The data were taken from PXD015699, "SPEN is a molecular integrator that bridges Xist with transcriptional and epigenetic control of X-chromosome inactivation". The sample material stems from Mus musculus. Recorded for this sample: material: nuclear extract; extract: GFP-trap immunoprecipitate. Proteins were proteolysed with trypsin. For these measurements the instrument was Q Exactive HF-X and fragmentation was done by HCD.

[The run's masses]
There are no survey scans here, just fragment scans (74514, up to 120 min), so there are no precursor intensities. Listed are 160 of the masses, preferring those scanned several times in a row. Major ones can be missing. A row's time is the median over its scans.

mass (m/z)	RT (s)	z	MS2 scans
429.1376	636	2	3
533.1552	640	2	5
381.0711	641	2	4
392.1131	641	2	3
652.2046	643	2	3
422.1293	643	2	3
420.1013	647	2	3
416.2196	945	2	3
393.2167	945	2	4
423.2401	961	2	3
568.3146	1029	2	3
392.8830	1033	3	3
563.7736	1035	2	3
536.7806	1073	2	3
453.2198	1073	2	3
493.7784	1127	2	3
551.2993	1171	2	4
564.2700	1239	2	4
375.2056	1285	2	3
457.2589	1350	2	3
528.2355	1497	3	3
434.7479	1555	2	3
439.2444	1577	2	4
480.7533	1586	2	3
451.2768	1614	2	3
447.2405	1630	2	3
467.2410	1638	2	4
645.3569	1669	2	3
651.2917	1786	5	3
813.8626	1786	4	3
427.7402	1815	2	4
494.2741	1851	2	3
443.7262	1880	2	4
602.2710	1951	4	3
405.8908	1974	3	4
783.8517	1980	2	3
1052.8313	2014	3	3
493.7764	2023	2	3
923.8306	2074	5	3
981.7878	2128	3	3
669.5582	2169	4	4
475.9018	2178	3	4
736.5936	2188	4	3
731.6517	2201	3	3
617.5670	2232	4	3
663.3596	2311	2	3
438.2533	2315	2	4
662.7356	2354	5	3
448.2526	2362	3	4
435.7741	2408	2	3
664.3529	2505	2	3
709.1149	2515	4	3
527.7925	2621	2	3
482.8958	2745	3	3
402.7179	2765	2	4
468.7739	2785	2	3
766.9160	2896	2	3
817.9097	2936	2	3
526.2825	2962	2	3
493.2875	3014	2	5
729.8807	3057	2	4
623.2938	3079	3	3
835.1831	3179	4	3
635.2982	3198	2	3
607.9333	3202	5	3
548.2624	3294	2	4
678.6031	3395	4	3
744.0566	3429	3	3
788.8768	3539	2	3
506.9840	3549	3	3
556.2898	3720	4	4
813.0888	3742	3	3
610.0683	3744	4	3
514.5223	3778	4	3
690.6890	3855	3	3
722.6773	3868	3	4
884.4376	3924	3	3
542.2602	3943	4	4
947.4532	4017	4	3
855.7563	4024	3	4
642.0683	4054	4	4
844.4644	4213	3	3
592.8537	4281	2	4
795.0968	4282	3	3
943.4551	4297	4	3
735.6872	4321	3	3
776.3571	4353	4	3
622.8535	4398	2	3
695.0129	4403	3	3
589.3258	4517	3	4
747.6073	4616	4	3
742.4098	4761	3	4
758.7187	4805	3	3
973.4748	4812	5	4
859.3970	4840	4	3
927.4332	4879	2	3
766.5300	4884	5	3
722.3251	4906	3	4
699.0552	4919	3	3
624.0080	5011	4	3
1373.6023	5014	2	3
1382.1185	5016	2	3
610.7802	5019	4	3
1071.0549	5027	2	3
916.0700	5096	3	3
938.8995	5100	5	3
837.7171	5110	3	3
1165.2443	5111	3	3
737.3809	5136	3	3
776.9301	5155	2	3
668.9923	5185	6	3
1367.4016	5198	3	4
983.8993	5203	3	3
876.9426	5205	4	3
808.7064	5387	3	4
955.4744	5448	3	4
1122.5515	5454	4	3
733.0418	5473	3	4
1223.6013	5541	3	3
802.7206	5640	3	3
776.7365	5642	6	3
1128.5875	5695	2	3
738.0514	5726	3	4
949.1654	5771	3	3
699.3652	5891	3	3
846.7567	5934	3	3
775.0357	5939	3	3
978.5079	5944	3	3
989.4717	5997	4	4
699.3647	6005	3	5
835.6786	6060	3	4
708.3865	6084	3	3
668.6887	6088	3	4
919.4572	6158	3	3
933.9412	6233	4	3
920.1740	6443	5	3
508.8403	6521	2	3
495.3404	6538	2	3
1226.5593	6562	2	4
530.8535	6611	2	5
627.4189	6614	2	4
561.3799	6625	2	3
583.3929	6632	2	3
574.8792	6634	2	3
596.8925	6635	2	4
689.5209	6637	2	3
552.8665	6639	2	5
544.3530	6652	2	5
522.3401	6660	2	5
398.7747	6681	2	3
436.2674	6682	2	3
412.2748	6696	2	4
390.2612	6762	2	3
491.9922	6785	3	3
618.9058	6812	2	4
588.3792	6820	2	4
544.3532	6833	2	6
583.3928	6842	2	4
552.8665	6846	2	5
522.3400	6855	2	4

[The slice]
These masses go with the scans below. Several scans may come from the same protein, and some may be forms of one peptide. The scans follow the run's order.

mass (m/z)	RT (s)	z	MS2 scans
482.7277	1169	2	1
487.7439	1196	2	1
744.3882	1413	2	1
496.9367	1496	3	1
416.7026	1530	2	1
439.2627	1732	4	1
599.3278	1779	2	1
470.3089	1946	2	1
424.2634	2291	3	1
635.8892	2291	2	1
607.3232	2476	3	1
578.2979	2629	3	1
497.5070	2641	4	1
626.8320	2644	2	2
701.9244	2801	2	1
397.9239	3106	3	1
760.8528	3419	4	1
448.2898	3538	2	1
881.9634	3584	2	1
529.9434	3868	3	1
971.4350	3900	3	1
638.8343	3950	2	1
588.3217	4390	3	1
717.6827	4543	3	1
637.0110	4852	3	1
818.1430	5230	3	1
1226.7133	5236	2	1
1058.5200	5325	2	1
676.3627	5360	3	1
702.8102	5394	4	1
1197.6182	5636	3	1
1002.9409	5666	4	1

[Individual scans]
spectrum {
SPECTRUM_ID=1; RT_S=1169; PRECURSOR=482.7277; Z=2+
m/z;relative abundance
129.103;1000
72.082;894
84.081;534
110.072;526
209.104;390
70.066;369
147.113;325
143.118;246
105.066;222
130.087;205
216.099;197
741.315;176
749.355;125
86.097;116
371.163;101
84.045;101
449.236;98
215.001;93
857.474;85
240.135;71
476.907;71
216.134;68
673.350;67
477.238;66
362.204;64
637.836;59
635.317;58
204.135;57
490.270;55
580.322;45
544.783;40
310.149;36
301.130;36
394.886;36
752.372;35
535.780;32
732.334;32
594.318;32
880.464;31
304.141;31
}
Fragment ions: {"147.113": "y1+ +K", "362.204": "y3+ +SQ", "449.236": "y4+ +S", "635.317": "y5+ +W", "749.355": "y6+ +N", "216.099": "b2+ +SQ", "129.103": "y1-H2O+", "130.087": "y1-NH3+", "732.334": "y6-NH3+", "84.045": "immonium Q-NH3", "84.081": "immonium K-NH3"}
Suggested sequence: SQNWSSQK
Match probability: 99%

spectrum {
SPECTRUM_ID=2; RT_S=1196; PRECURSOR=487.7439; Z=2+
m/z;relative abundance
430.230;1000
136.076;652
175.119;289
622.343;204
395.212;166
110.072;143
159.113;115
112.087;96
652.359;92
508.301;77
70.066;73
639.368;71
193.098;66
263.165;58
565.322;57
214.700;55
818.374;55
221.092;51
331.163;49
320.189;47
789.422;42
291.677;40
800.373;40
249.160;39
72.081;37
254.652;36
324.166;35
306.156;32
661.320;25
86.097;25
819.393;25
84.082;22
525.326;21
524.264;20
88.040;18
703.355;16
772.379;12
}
Fragment ions: {"175.119": "y1+ +R", "525.326": "y4+ +PPR", "263.165": "y4++", "291.677": "y5++ +G", "639.368": "y6+ +G", "320.189": "y6++", "430.230": "y8++ +GY", "800.373": "b8+", "508.301": "y4-NH3+", "254.652": "y4-NH3++", "565.322": "y5-NH3+", "622.343": "y6-NH3+", "88.040": "a1+", "772.379": "a8+", "193.098": "int(GY-CO)", "221.092": "int(GY)", "70.066": "immonium P", "112.087": "immonium R-NH3", "136.076": "immonium Y"}
Suggested sequence: DGYGGPPRR
Match probability: 85%
Alternative assignments: RTHEFER, 10%

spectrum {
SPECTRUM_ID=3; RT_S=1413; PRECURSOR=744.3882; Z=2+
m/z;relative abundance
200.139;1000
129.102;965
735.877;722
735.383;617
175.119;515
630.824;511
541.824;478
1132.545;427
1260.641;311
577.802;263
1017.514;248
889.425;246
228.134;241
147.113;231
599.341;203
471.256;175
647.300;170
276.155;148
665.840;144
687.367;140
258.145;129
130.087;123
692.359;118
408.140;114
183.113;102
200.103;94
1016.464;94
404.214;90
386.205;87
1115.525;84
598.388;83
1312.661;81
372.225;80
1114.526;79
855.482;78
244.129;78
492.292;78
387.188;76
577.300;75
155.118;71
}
Fragment ions: {"147.113": "y1+ +K", "276.155": "y2+ +E", "404.214": "y3+ +Q", "647.300": "y5+ +NE", "889.425": "y7+ +LE", "1017.514": "y8+ +K", "1132.545": "y9+ +D", "1260.641": "y10+ +K", "630.824": "y10++", "687.367": "y11++ +I", "228.134": "b2+ +NI", "471.256": "b4+ +KD", "129.102": "y1-H2O+", "130.087": "y1-NH3+", "258.145": "y2-H2O+", "386.205": "y3-H2O+", "387.188": "y3-NH3+", "1114.526": "y9-H2O+", "1115.525": "y9-NH3+", "200.139": "a2+", "735.383": "precursor-H2O++", "735.877": "precursor-NH3++", "244.129": "int(KD)", "372.225": "int(KDK)"}
Suggested sequence: NIKDKLENEQEK
Match probability: 99%

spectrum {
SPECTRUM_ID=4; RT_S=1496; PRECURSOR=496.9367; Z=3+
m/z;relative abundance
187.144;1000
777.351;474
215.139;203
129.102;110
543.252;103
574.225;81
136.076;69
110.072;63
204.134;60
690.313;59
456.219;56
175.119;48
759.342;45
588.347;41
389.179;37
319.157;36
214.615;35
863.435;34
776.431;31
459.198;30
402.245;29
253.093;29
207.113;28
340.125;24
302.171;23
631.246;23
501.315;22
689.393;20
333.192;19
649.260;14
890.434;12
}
Fragment ions: {"175.119": "y1+ +R", "402.245": "y3+ +VQ", "501.315": "y4+ +V", "588.347": "y5+ +S", "689.393": "y6+ +T", "776.431": "y7+ +S", "890.434": "y8-NH3+"}
Suggested sequence: RKAPEMSTSVVQR
Match probability: 90%

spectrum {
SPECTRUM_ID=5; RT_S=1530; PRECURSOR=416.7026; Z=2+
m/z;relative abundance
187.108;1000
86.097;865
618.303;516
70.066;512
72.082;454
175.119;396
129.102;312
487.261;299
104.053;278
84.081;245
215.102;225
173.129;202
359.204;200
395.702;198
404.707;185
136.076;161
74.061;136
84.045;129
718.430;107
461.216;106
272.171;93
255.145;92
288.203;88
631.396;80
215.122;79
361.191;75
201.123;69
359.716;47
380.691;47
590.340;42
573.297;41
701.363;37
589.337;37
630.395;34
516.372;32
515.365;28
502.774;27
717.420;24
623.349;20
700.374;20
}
Fragment ions: {"175.119": "y1+ +R", "272.171": "y2+ +P", "359.204": "y3+ +S", "487.261": "y4+ +Q", "618.303": "y5+ +M", "215.102": "b2+ +DV", "255.145": "y2-NH3+", "187.108": "a2+", "70.066": "immonium P", "72.082": "immonium V", "84.045": "immonium Q-NH3", "104.053": "immonium M"}
Suggested sequence: DVMQSPR
Match probability: 99%

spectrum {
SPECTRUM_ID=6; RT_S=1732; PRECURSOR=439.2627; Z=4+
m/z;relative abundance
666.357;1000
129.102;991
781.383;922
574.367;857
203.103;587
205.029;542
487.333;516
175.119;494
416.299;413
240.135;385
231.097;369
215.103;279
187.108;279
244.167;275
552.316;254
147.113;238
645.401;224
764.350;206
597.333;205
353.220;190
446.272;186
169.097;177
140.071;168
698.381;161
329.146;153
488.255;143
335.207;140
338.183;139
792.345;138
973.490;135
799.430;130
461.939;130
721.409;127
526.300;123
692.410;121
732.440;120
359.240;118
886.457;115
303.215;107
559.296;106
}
Fragment ions: {"147.113": "y1+ +K", "303.215": "y2+ +R", "416.299": "y3+ +I", "487.333": "y4+ +A", "244.167": "y4++", "574.367": "y5+ +S", "645.401": "y6+ +A", "732.440": "y7+ +S", "692.410": "y13++", "461.939": "y13+++", "129.102": "y1-H2O+", "240.135": "b2-H2O+", "353.220": "b3-H2O+"}
Suggested sequence: EKLPRPLTSSASAIRK
Match probability: 99%

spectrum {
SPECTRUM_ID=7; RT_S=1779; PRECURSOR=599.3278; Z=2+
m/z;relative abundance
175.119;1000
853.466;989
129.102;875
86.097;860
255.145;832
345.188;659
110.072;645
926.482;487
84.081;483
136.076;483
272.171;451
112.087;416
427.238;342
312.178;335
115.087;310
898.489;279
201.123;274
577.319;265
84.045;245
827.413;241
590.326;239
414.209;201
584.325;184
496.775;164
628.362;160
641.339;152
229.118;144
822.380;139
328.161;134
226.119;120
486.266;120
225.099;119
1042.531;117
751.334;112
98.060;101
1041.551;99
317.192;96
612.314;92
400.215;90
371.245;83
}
Fragment ions: {"175.119": "y1+ +R", "272.171": "y2+ +P", "371.245": "y3+ +V", "628.362": "y5+ +AW", "853.466": "y7+ +PQ", "427.238": "y7++", "345.188": "b3+ +STR", "641.339": "b6+ +PQA", "827.413": "b7+ +W", "414.209": "b7++", "926.482": "b8+ +V", "255.145": "y2-NH3+", "496.775": "y8-NH3++", "328.161": "b3-NH3+", "317.192": "a3+", "898.489": "a8+", "590.326": "precursor-H2O++", "226.119": "int(PQ)", "84.045": "immonium Q-NH3", "112.087": "immonium R-NH3"}
Suggested sequence: STRPQAWVPR
Match probability: 99%

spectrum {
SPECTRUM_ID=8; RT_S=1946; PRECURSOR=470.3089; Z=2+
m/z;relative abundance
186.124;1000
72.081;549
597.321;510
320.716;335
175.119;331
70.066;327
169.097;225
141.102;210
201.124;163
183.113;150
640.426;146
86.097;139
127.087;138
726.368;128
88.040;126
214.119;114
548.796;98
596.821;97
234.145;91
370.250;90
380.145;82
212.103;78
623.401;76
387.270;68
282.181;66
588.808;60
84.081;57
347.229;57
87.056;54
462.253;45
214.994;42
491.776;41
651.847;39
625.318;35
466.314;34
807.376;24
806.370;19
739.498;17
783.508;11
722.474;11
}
Fragment ions: {"175.119": "y1+ +R", "640.426": "y5+", "320.716": "y5++", "739.498": "y6+ +V", "370.250": "y6++", "201.124": "b2+ +VT", "623.401": "y5-NH3+", "722.474": "y6-NH3+", "183.113": "b2-H2O+", "282.181": "b3-H2O+", "466.314": "int(PLVR)", "70.066": "immonium P", "72.081": "immonium V", "86.097": "immonium L/I"}
Suggested sequence: VTVPLVRR
Match probability: 85%
Likely also present: NVTYDLSK (2+), giving b2+ 214.119, y2+ 234.145, y3+ 347.229, y4+ 462.253, y5+ 625.318, y6+ 726.368

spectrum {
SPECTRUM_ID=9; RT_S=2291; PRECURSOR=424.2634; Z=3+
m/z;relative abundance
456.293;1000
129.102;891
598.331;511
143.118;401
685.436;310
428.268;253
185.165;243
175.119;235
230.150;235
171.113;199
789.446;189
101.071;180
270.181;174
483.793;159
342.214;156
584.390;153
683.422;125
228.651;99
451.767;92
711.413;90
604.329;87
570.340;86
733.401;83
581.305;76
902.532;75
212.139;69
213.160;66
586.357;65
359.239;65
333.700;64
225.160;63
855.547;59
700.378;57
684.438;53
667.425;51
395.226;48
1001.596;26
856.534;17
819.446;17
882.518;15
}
Fragment ions: {"604.329": "y6+", "789.446": "y8+ +GK", "395.226": "y8++", "902.532": "y9+ +I", "451.767": "y9++", "1001.596": "y10+ +V", "586.357": "y12++ +GL", "270.181": "b3+ +VGL", "129.102": "a2+"}
Suggested sequence: VGLVIGKGGETIK
Match probability: 90%
Likely also present: VLRDNIQGITKPAIR (4+), giving y1+ 175.119, b2+ 213.160, y3+ 359.239, y4+ 456.293, y5+ 584.390, b5+ 598.331, y6+ 685.436, b6+ 711.413

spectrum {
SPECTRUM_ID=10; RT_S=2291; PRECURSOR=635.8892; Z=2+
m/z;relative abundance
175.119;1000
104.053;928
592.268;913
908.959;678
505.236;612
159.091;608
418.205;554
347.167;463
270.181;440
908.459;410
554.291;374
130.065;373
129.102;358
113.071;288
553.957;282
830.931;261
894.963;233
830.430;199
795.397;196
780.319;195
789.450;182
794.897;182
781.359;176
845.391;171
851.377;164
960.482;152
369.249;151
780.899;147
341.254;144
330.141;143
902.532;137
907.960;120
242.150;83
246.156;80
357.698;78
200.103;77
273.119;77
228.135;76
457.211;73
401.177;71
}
The same neutral mass as scan 9, at another charge and at about the same time. Recurring here: scan 9's b3+, y8+ and y9+.
Fragment ions: {"789.450": "y8+", "902.532": "y9+ +I", "270.181": "b3+ +VGL", "369.249": "b4+ +V", "129.102": "a2+", "341.254": "a4+"}
Suggested sequence: VGLVIGKGGETIK
Match probability: 90%

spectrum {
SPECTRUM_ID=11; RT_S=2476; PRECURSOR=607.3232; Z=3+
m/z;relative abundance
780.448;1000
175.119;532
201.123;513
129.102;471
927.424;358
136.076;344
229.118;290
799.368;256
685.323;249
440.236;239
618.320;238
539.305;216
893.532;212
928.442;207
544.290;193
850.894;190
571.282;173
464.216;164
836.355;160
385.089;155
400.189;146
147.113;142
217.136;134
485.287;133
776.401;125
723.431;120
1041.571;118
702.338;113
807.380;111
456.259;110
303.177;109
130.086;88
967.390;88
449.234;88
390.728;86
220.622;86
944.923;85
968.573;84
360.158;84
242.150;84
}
Fragment ions: {"175.119": "y1+ +R", "303.177": "y2+ +Q", "440.236": "y3+ +H", "220.622": "y3++", "539.305": "y4+ +V", "723.431": "y6+ +AL", "780.448": "y7+ +G", "390.728": "y7++", "893.532": "y8+ +L", "456.259": "b4+", "571.282": "b5+ +D", "685.323": "b7+ +GG", "799.368": "b8+ +N", "400.189": "b8++", "927.424": "b9+ +Q", "464.216": "b9++", "201.123": "int(LD-CO)", "229.118": "int(LD)", "242.150": "int(QL)"}
Suggested sequence: RALDDGGNQLGALVHQR
Match probability: 99%

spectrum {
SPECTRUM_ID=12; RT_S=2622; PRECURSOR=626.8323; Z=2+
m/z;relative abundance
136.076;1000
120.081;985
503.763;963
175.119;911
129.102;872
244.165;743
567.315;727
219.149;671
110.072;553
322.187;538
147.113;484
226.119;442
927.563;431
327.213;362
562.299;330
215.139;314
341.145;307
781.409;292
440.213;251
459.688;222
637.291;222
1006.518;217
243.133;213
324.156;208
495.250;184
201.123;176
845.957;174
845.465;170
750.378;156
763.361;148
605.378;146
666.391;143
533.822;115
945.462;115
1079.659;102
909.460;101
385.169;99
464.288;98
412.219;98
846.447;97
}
Fragment ions: {"147.113": "y1+ +K", "244.165": "y2+ +P", "567.315": "y5+ +PPE", "781.409": "y7+ +DV", "909.460": "y8+ +Q", "1006.518": "y9+ +P", "503.763": "y9++", "129.102": "y1-H2O+", "495.250": "y9-NH3++", "219.149": "a2+", "324.156": "int(PPE)", "341.145": "int(PQD)", "440.213": "int(VPQD)", "120.081": "immonium F"}
Suggested sequence: FVPQDVPPEPK
Match probability: 99%

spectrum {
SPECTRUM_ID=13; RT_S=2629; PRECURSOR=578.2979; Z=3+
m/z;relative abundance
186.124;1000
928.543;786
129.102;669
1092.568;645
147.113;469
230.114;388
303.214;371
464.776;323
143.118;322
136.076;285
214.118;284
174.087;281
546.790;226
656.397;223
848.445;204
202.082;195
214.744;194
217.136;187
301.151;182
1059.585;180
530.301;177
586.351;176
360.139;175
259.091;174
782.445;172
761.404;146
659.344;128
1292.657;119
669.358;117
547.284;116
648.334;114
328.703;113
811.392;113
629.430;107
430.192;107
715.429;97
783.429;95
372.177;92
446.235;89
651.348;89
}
Fragment ions: {"147.113": "y1+ +K", "629.430": "y5+", "928.543": "y8+ +PSD", "464.776": "y8++", "1059.585": "y9+ +M", "530.301": "y9++", "202.082": "b2+ +NS", "129.102": "y1-H2O+", "174.087": "a2+", "360.139": "int(TEE)", "372.177": "int(EEI)", "669.358": "int(PSDKQL)"}
Suggested sequence: NSTEEIMPSDKQLIK
Match probability: 90%

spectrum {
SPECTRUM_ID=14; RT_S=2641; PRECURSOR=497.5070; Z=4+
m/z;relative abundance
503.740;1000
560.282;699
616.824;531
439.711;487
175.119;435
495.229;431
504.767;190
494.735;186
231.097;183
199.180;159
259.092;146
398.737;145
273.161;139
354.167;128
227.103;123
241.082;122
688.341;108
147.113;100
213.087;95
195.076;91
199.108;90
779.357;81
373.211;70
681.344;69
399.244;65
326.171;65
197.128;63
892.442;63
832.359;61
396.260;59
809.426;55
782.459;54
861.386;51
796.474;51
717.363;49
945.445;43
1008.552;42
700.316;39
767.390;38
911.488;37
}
Fragment ions: {"147.113": "y1+ +K", "779.357": "y7+", "892.442": "y8+ +L", "688.341": "y12++", "396.260": "b4+"}
Suggested sequence: KAPVTDPEEKLGMDDLTK
Match probability: 90%

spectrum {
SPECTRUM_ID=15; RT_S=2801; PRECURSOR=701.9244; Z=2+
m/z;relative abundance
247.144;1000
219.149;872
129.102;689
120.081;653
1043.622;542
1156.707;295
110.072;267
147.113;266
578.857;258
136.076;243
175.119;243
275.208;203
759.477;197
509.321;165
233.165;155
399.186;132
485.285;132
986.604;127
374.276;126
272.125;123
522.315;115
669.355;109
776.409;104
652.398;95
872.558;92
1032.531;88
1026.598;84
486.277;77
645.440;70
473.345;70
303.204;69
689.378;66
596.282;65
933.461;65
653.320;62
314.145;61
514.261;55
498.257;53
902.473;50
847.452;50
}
Fragment ions: {"147.113": "y1+ +K", "275.208": "y2+ +K", "374.276": "y3+ +V", "473.345": "y4+ +V", "759.477": "y7+ +NTA", "872.558": "y8+ +L", "986.604": "y9+ +N", "1043.622": "y10+ +G", "522.315": "y10++", "1156.707": "y11+ +I", "578.857": "y11++", "652.398": "y12++ +F", "247.144": "b2+ +VF", "129.102": "y1-H2O+", "1026.598": "y10-NH3+", "219.149": "a2+", "120.081": "immonium F"}
Suggested sequence: VFIGNLNTAVVKK
Match probability: 99%

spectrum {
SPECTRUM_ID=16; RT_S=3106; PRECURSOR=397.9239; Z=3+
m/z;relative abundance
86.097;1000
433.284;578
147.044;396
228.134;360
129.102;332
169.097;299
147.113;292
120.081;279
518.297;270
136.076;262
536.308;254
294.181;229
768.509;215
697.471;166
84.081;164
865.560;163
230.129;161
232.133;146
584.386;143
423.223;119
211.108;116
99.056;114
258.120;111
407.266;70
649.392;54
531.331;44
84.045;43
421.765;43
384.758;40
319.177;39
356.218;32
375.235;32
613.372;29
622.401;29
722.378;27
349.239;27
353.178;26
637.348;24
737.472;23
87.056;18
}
Fragment ions: {"147.113": "y1+ +K", "584.386": "y5+", "697.471": "y6+ +I", "349.239": "y6++", "768.509": "y7+ +A", "384.758": "y7++", "865.560": "y8+ +P", "433.284": "y8++", "228.134": "b2+ +LN", "129.102": "y1-H2O+", "531.331": "y10-NH3++", "211.108": "b2-NH3+", "169.097": "int(PA)", "622.401": "int(PAILRA)", "84.081": "immonium K-NH3", "86.097": "immonium L/I", "87.056": "immonium N"}
Suggested sequence: LNVPAILRAPK
Match probability: 99%

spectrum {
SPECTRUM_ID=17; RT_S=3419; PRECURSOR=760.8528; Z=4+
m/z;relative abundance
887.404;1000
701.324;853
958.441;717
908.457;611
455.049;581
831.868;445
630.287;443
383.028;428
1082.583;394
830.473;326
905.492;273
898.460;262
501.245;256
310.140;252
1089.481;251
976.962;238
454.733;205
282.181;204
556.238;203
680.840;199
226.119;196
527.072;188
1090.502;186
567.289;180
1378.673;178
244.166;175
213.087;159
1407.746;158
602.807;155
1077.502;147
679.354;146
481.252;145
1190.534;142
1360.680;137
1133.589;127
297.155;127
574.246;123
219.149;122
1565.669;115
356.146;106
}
Fragment ions: {"501.245": "y3+ +YYR", "630.287": "y4+ +E", "701.324": "y5+ +A", "887.404": "y6+ +W", "958.441": "y7+ +A", "1089.481": "y8+ +M", "1190.534": "y9+ +T", "1565.669": "y12+ +PDY", "831.868": "y13++ +P", "481.252": "b4+", "679.354": "b6+ +PT", "908.457": "b9+ +SAA", "454.733": "b9++", "567.289": "b11++ +PQ", "602.807": "b12++ +A", "1378.673": "b14+ +SS", "1077.502": "b21++", "680.840": "b14-H2O++", "213.087": "int(PD)", "226.119": "int(PQ)", "297.155": "int(APQ)", "310.140": "int(PPD)"}
Suggested sequence: KQSHPTSAAPQASSPPDYTMAWAEYYR
Match probability: 99%

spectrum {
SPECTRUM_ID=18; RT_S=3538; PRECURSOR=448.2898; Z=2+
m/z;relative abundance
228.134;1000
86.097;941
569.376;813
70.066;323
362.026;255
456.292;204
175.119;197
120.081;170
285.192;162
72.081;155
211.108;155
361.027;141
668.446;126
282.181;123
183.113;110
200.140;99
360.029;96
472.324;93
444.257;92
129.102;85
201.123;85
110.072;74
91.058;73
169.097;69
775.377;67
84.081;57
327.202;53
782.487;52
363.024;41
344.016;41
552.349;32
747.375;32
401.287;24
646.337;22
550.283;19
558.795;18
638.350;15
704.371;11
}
Compared with scan 16, the neutral mass is about 296.18 Da lighter. The peaks in common include that scan's b2+. Moved by the same mass, divided by the ion's charge: that scan's y6+ to 401.287 (y3+ here), y7+ to 472.324 (y4+ here), y8+ to 569.376 (y5+ here), y8++ to 285.192 (y5++ here).
Fragment ions: {"175.119": "y1+ +R", "401.287": "y3+ +IL", "472.324": "y4+ +A", "569.376": "y5+ +P", "285.192": "y5++", "668.446": "y6+ +V", "782.487": "y7+ +N", "228.134": "b2+ +LN", "327.202": "b3+ +V", "552.349": "y5-NH3+", "211.108": "b2-NH3+", "200.140": "a2+", "169.097": "int(PA)", "282.181": "int(PAI)", "70.066": "immonium P", "72.081": "immonium V", "86.097": "immonium L/I"}
Suggested sequence: LNVPAILR
Match probability: 99%

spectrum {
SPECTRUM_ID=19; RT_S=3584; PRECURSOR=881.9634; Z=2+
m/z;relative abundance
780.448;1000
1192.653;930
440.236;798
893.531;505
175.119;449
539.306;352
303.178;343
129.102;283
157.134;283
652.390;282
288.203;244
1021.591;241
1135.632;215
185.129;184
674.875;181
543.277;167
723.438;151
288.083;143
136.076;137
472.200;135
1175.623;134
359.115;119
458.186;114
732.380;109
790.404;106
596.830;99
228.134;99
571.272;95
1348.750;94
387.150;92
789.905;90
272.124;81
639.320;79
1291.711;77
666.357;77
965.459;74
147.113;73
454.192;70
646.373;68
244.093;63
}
Fragment ions: {"175.119": "y1+ +R", "303.178": "y2+ +Q", "440.236": "y3+ +H", "539.306": "y4+ +V", "652.390": "y5+ +L", "780.448": "y7+ +GA", "893.531": "y8+ +L", "1021.591": "y9+ +Q", "1135.632": "y10+ +N", "1192.653": "y11+ +G", "596.830": "y11++", "1291.711": "y12+ +V", "1348.750": "y13+ +G", "674.875": "y13++", "789.905": "y15++ +DD", "185.129": "b2+ +AL", "472.200": "b5+ +DDG", "571.272": "b6+ +V", "1175.623": "y11-NH3+", "666.357": "y13-NH3++", "454.192": "b5-H2O+", "965.459": "b10-H2O+", "157.134": "a2+", "543.277": "a6+", "272.124": "int(DGV)", "288.083": "int(DDG)", "387.150": "int(DDGV)", "790.404": "y15++ isotope"}
Suggested sequence: ALDDGVGNQLGALVHQR
Match probability: 99%

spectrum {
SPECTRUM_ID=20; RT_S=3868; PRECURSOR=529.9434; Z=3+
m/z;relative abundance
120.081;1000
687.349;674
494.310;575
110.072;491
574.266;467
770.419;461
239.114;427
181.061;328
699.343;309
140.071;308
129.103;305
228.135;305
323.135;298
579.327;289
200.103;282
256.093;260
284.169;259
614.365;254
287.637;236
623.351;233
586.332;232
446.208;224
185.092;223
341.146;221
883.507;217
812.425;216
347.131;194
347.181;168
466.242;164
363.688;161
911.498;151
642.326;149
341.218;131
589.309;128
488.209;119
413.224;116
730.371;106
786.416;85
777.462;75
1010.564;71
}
Fragment ions: {"284.169": "y2+ +HK", "494.310": "y4+ +PL", "623.351": "y5+ +E", "770.419": "y6+ +F", "883.507": "y7+ +I", "129.103": "y1-H2O+", "341.146": "b3-H2O+", "488.209": "b4-H2O+", "110.072": "immonium H", "120.081": "immonium F"}
Suggested sequence: ETQFAQIFEPLHK
Match probability: 90%

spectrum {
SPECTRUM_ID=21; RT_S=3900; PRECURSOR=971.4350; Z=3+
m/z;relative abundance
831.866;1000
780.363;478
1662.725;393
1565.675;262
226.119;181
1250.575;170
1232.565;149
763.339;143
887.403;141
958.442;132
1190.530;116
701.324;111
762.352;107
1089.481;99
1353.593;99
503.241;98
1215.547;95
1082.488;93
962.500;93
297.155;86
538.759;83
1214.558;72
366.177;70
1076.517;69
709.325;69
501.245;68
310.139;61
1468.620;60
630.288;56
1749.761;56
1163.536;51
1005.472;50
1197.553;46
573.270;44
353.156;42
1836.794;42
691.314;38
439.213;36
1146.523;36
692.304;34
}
Against scan 17, this peptide measures about 128.10 Da lighter. The peaks in common include scan 17's y4+, y5+, y6+, y7+, y8+, y9+, y12+ and y13++. Moved by the same mass, divided by the ion's charge: that scan's b4+ to 353.156 (b3+ here), b9+ to 780.363 (b8+ here), b11++ to 503.241 (b10++ here), b12++ to 538.759 (b11++ here), b14+ to 1250.575 (b13+ here).
Fragment ions: {"501.245": "y3+ +YYR", "630.288": "y4+ +E", "701.324": "y5+ +A", "887.403": "y6+ +W", "958.442": "y7+ +A", "1089.481": "y8+ +M", "1190.530": "y9+ +T", "1353.593": "y10+ +Y", "1468.620": "y11+ +D", "1565.675": "y12+ +P", "1662.725": "y13+ +P", "831.866": "y13++", "1749.761": "y14+ +S", "1836.794": "y15+ +S", "353.156": "b3+ +QSH", "709.325": "b7+", "780.363": "b8+ +A", "439.213": "b9++ +P", "1005.472": "b10+ +Q", "503.241": "b10++", "1076.517": "b11+ +A", "538.759": "b11++", "1163.536": "b12+ +S", "1250.575": "b13+ +S", "691.314": "b7-H2O+", "692.304": "b7-NH3+", "762.352": "b8-H2O+", "763.339": "b8-NH3+", "1146.523": "b12-NH3+", "573.270": "b12-H2O++", "1232.565": "b13-H2O+", "226.119": "int(PQ)", "297.155": "int(APQ)", "310.139": "int(PPD)"}
Suggested sequence: QSHPTSAAPQASSPPDYTMAWAEYYR
Match probability: 99%

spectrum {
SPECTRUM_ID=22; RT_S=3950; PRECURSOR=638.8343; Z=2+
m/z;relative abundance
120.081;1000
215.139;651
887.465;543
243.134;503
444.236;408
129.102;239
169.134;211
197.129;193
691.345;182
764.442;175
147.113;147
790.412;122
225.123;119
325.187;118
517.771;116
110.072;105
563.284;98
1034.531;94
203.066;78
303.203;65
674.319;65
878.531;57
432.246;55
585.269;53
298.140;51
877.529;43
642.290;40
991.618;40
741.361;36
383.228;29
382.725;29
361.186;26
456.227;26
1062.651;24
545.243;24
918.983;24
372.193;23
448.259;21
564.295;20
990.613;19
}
Fragment ions: {"147.113": "y1+ +K", "303.203": "y3+ +GV", "432.246": "y4+ +E", "563.284": "y5+ +M", "691.345": "y6+ +Q", "790.412": "y7+ +V", "887.465": "y8+ +P", "444.236": "y8++", "1034.531": "y9+ +F", "517.771": "y9++", "243.134": "b2+ +EL", "129.102": "y1-H2O+", "674.319": "y6-NH3+", "225.123": "b2-H2O+", "372.193": "b3-H2O+", "215.139": "a2+", "169.134": "int(PV-CO)", "197.129": "int(PV)", "325.187": "int(PVQ)", "456.227": "int(PVQM)", "585.269": "int(PVQME)", "642.290": "int(PVQMEG)", "120.081": "immonium F"}
Suggested sequence: ELFPVQMEGVK
Match probability: 99%

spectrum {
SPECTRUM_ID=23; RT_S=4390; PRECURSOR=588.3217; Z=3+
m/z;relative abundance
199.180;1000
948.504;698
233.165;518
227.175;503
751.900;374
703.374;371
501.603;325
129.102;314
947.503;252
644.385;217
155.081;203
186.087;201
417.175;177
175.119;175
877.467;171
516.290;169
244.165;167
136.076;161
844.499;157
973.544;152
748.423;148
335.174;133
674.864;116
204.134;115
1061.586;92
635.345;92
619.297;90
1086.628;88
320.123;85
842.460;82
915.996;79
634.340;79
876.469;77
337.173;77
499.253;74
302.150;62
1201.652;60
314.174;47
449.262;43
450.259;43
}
Fragment ions: {"175.119": "y1+ +R", "516.290": "y4+ +NNL", "644.385": "y5+ +K", "844.499": "y7+ +TV", "973.544": "y8+ +E", "1086.628": "y9+ +L", "1201.652": "y10+ +D", "674.864": "y11++ +F", "703.374": "y12++ +G", "751.900": "y13++ +P", "501.603": "y13+++", "233.165": "a2+", "302.150": "int(FPG)", "320.123": "int(GFD)", "417.175": "int(PGFD)"}
Suggested sequence: LFPGFDLETVKNNLR
Match probability: 99%

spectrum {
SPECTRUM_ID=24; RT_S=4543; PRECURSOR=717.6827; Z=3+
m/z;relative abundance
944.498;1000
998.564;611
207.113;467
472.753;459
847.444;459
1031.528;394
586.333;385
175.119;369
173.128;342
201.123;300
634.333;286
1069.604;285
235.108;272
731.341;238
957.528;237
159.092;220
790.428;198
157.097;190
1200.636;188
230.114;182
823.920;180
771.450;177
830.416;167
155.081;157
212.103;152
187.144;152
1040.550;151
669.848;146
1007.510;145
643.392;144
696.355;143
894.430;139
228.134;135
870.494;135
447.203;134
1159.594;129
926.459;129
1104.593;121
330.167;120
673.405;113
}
Fragment ions: {"175.119": "y1+ +R", "634.333": "y5+", "790.428": "y7+ +GV", "847.444": "y8+ +G", "944.498": "y9+ +P", "472.753": "y9++", "1031.528": "y10+ +S", "1159.594": "y11+ +Q", "157.097": "b2+ +GV", "830.416": "y8-NH3+", "212.103": "int(PGG)"}
Suggested sequence: GVTQSLGSMMQSPGGVMQSLR
Match probability: 90%
Likely also present: SLEFWQVQGLAR (2+), giving b2+ 201.123, b3+ 330.167, y6+ 643.392, y7+ 771.450, y8+ 957.528, y9+ 1104.593

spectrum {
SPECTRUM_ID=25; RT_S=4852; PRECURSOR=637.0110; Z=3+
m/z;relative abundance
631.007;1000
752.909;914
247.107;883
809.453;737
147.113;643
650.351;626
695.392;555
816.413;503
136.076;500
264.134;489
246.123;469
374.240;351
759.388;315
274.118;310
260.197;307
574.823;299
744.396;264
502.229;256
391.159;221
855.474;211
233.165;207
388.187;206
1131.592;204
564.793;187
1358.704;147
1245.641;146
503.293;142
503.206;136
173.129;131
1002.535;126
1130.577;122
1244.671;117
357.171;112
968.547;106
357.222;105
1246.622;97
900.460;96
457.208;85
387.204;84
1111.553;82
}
Fragment ions: {"147.113": "y1+ +K", "260.197": "y2+ +L", "374.240": "y3+ +N", "650.351": "y5+ +FE", "574.823": "y9++", "695.392": "y11++ +QI", "752.909": "y12++ +D", "809.453": "y13++ +L", "744.396": "y12-NH3++", "274.118": "b2-H2O+", "387.204": "b3-H2O+", "388.187": "b3-NH3+", "502.229": "b4-H2O+", "900.460": "b7-NH3+", "564.793": "b9-H2O++", "759.388": "b12-H2O++", "816.413": "b13-H2O++", "264.134": "a2+", "631.007": "precursor-H2O+++", "391.159": "int(FEN)", "136.076": "immonium Y"}
Suggested sequence: QYLDQIRQTIFENLK
Match probability: 99%

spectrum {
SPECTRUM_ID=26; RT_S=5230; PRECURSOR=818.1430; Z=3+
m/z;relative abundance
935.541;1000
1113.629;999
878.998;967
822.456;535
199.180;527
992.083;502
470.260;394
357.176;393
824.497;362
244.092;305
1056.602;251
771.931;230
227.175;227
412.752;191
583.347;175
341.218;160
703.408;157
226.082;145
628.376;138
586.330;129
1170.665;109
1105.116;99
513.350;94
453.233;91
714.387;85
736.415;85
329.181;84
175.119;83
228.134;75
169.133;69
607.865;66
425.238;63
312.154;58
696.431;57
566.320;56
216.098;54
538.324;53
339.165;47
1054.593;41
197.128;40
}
Fragment ions: {"175.119": "y1+ +R", "703.408": "y7+", "607.865": "y11++", "736.415": "y13++ +QE", "771.931": "y14++ +A", "822.456": "y15++ +T", "878.998": "y16++ +L", "935.541": "y17++ +I", "992.083": "y18++ +L", "1056.602": "y19++ +E", "1113.629": "y20++ +N", "227.175": "b2+ +II", "341.218": "b3+ +N", "470.260": "b4+ +E", "583.347": "b5+ +L", "696.431": "b6+ +I", "628.376": "y6-H2O+", "1105.116": "y20-NH3++", "453.233": "b4-NH3+", "566.320": "b5-NH3+", "199.180": "a2+", "216.098": "int(NE-CO)", "226.082": "int(NE-H2O)", "228.134": "int(IN)", "244.092": "int(NE)", "329.181": "int(GGLT)", "339.165": "int(INE-H2O)", "357.176": "int(INE)"}
Suggested sequence: IINELILTAQEREILGGLTVTR
Match probability: 99%

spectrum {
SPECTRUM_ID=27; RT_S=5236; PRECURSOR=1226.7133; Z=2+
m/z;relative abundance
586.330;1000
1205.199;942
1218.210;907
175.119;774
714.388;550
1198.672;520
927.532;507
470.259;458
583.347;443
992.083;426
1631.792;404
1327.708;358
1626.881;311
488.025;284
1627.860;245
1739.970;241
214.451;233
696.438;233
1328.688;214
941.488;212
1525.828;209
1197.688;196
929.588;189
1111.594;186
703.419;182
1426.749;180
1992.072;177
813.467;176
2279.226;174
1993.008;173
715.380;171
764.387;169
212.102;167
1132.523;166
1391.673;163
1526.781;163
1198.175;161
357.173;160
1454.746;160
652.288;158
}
Same neutral mass as scan 26, in a different charge state and at about the same time. Recurring here: scan 26's b4+, b5+, b6+, y1+, y7+ and y18++.
Fragment ions: {"175.119": "y1+ +R", "703.419": "y7+", "929.588": "y9+ +IL", "992.083": "y18++", "470.259": "b4+", "583.347": "b5+ +L", "696.438": "b6+ +I", "1197.688": "y11-NH3+", "1525.828": "y14-NH3+", "1626.881": "y15-NH3+", "813.467": "y15-H2O++", "1739.970": "y16-NH3+", "1218.210": "precursor-NH3++"}
Suggested sequence: IINELILTAQEREILGGLTVTR
Match probability: 90%

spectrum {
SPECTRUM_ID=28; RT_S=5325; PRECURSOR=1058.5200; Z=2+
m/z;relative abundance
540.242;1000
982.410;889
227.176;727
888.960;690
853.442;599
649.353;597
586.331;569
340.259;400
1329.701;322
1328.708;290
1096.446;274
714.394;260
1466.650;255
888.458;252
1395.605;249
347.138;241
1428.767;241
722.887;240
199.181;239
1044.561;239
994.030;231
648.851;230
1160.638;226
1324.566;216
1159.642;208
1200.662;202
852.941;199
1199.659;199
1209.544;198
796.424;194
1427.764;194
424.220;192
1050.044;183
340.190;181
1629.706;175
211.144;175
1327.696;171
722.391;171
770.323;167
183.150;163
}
Fragment ions: {"540.242": "y5+", "770.323": "y7+ +TE", "982.410": "y9+ +PD", "1096.446": "y10+ +N", "1209.544": "y11+ +L", "1324.566": "y12+ +D", "1395.605": "y13+ +A", "1466.650": "y14+ +A", "1629.706": "y15+ +Y", "227.176": "b2+ +LL", "340.259": "b3+ +L", "1328.708": "b12-H2O+", "199.181": "a2+", "1329.701": "b12-H2O+ isotope"}
Suggested sequence: LLLFYAADLNPDTEPASEH
Match probability: 99%

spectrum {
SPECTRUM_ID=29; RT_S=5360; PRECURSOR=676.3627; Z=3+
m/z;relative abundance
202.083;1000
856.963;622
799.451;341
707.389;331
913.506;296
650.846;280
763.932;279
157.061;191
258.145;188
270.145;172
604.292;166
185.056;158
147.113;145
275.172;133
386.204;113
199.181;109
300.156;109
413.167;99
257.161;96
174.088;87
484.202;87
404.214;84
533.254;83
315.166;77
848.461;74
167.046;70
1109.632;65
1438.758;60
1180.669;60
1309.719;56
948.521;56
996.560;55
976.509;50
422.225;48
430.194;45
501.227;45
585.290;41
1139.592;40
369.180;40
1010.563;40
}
Fragment ions: {"147.113": "y1+ +K", "275.172": "y2+ +Q", "404.214": "y3+ +E", "533.254": "y4+ +E", "604.292": "y5+ +A", "650.846": "y11++", "707.389": "y12++ +L", "763.932": "y13++ +L", "799.451": "y14++ +A", "856.963": "y15++ +D", "913.506": "y16++ +I", "202.083": "b2+ +SN", "315.166": "b3+ +I", "430.194": "b4+ +D", "501.227": "b5+ +A", "257.161": "y2-H2O+", "258.145": "y2-NH3+", "386.204": "y3-H2O+", "185.056": "b2-NH3+", "413.167": "b4-NH3+", "484.202": "b5-NH3+", "174.088": "a2+", "300.156": "int(IDA)"}
Suggested sequence: SNIDALLGRLEQIAEEQK
Match probability: 99%

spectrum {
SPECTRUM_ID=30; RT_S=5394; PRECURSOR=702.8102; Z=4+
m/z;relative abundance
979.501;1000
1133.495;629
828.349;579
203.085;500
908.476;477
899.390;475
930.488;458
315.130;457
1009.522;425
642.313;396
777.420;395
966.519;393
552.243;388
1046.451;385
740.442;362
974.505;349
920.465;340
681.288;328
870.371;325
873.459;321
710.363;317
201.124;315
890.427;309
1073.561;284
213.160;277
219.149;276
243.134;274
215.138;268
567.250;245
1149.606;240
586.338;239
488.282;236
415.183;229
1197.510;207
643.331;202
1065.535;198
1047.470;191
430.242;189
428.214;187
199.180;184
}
Fragment ions: {"415.183": "y3+ +CHR", "552.243": "y4+ +H", "681.288": "y5+ +E", "828.349": "y6+ +F", "899.390": "y7+ +A", "1046.451": "y8+ +F", "1133.495": "y9+ +S", "567.250": "y9++", "203.085": "b2+ +AM", "1197.510": "b20++"}
Suggested sequence: AMFDSDFKQAEEYLSFAFEHCHR
Match probability: 90%

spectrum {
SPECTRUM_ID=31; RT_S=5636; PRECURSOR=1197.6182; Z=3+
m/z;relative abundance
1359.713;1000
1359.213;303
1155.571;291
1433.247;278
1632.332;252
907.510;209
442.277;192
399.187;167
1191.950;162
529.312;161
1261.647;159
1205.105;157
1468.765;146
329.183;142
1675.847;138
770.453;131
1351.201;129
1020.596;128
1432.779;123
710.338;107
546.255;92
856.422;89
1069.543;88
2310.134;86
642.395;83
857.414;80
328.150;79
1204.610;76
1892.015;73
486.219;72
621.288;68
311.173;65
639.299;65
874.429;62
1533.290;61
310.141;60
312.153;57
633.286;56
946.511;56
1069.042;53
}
Fragment ions: {"442.277": "y4+", "529.312": "y5+ +S", "642.395": "y6+ +L", "770.453": "y7+ +Q", "907.510": "y8+ +H", "1020.596": "y9+ +I", "1432.779": "y13+", "1069.042": "y20++", "1204.610": "y23++ +VGD", "1359.213": "y26++ +PVL", "329.183": "b3+ +QLS", "874.429": "b8+", "311.173": "b3-H2O+", "312.153": "b3-NH3+", "639.299": "b6-NH3+", "710.338": "b7-NH3+", "856.422": "b8-H2O+", "857.414": "b8-NH3+", "1191.950": "precursor-NH3+++", "310.141": "int(PTE-H2O)", "328.150": "int(PTE)", "399.187": "int(PTEA)", "546.255": "int(PTEAF)", "1069.543": "y20++ isotope", "1205.105": "y23++ isotope"}
Suggested sequence: QLSPTEAFPVLVGDMDNSGSLNAQVIHQLSPGLR
Match probability: 90%

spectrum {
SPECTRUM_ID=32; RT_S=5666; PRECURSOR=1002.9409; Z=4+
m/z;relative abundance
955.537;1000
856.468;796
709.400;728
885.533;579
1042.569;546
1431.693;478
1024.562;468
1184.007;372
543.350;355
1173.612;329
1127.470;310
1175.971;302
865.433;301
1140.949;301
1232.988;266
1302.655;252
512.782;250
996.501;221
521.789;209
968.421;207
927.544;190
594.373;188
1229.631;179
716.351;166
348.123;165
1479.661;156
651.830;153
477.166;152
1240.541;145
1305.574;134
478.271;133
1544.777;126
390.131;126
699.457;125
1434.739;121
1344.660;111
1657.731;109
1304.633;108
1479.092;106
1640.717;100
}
Fragment ions: {"543.350": "y5+", "699.457": "y6+ +R", "885.533": "y7+ +W", "1229.631": "y10+ +DND", "1344.660": "y11+ +D", "1175.971": "y19++", "1232.988": "y20++ +N", "594.373": "b5+", "709.400": "b6+ +D", "856.468": "b7+ +F", "955.537": "b8+ +V", "478.271": "b8++", "1042.569": "b9+ +S", "521.789": "b9++", "1173.612": "b10+ +M", "1302.655": "b11+ +E", "651.830": "b11++", "1431.693": "b12+ +E", "716.351": "b12++", "1544.777": "b13+ +L", "865.433": "b15++ +NA", "968.421": "y16-H3PO4++", "1184.007": "y20-H3PO4++", "1240.541": "y21-H3PO4++", "1024.562": "b9-H2O+", "512.782": "b9-H2O++", "927.544": "a8+", "348.123": "int(SME)", "390.131": "int(MEE)", "477.166": "int(SMEE)"}
Suggested sequence: NRPLLDFVSMEELNAMDDYDS[Phospho]EDDNDWRPTVVK
Match probability: 90%

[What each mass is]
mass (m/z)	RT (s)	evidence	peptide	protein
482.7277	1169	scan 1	SQNWSSQK	Phf14
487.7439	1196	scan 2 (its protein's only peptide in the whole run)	DGYGGPPRR	Rbmx (rests on one peptide)
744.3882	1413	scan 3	NIKDKLENEQEK	Phf14
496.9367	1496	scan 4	RKAPEMSTSVVQR	Fnbp4
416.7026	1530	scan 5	DVMQSPR	Simc1
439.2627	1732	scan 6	EKLPRPLTSSASAIRK	Phf14
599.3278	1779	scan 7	STRPQAWVPR	Phf14
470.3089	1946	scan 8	VTVPLVRR	Raly
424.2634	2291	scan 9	VGLVIGKGGETIK	Fubp3
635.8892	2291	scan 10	VGLVIGKGGETIK	Fubp3
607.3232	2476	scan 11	RALDDGGNQLGALVHQR	a variant or close relative of Fubp3
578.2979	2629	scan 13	NSTEEIMPSDKQLIK	Phf14
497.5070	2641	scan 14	KAPVTDPEEKLGMDDLTK	Pds5b
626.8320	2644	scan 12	FVPQDVPPEPK	Phf14
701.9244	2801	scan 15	VFIGNLNTAVVKK	Raly
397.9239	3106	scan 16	LNVPAILRAPK	Phf14
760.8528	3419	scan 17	KQSHPTSAAPQASSPPDYTMAWAEYYR	Fubp3
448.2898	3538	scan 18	LNVPAILR	Phf14
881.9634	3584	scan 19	ALDDGVGNQLGALVHQR	Fubp3
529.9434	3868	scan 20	ETQFAQIFEPLHK	Pds5b
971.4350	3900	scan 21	QSHPTSAAPQASSPPDYTMAWAEYYR	Fubp3
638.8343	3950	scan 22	ELFPVQMEGVK	Tomm40
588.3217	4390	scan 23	LFPGFDLETVKNNLR	Asns
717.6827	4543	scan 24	GVTQSLGSMMQSPGGVMQSLR	Simc1
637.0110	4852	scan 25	QYLDQIRQTIFENLK	Hdac3
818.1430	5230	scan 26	IINELILTAQEREILGGLTVTR	Fubp3
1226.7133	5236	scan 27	IINELILTAQEREILGGLTVTR	Fubp3
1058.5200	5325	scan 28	LLLFYAADLNPDTEPASEH	Simc1
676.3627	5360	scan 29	SNIDALLGRLEQIAEEQK	Raly
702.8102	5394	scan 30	AMFDSDFKQAEEYLSFAFEHCHR	Pcid2
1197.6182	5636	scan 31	QLSPTEAFPVLVGDMDNSGSLNAQVIHQLSPGLR	Tomm40
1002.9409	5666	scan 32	NRPLLDFVSMEELNAMDDYDS[Phospho]EDDNDWRPTVVK	Phf14

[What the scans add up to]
- Scans 1, 3, 6, 7, 12, 13, 16, 18 and 32: 9 peptides of PHD finger protein 14 (Phf14, Q9D4H9). These scans cover residues 83-97, 181-213, 301-308, 546-571, 635-646, 687-697 and 803-813 of its 941 residues.
- Scans 5, 24 and 28: 3 peptides of SUMO-interacting motif-containing protein 1 (Simc1, E9Q6E9). These scans cover residues 471-477, 492-512 and 1336-1354 of its 1354 residues.
- Scans 8, 15 and 29: 3 peptides of RNA-binding protein Raly (Raly, Q64012). These scans cover residues 23-35, 150-157 and 199-216 of its 312 residues.
- Scans 9, 10, 11, 17, 19, 21, 26 and 27: 6 peptides of Far upstream element (FUSE) binding protein 3 (Fubp3, Q3TIX6) or of its close relatives.
- Scans 14 and 20: 2 peptides of Sister chromatid cohesion protein PDS5 homolog B (Pds5b, Q4VA53). These scans cover residues 741-753 and 1217-1234 of its 1446 residues.
- Scans 22 and 31: 2 peptides of Mitochondrial import receptor subunit TOM40 homolog (Tomm40, Q9QYA2). These scans cover residues 92-102 and 140-173 of its 361 residues.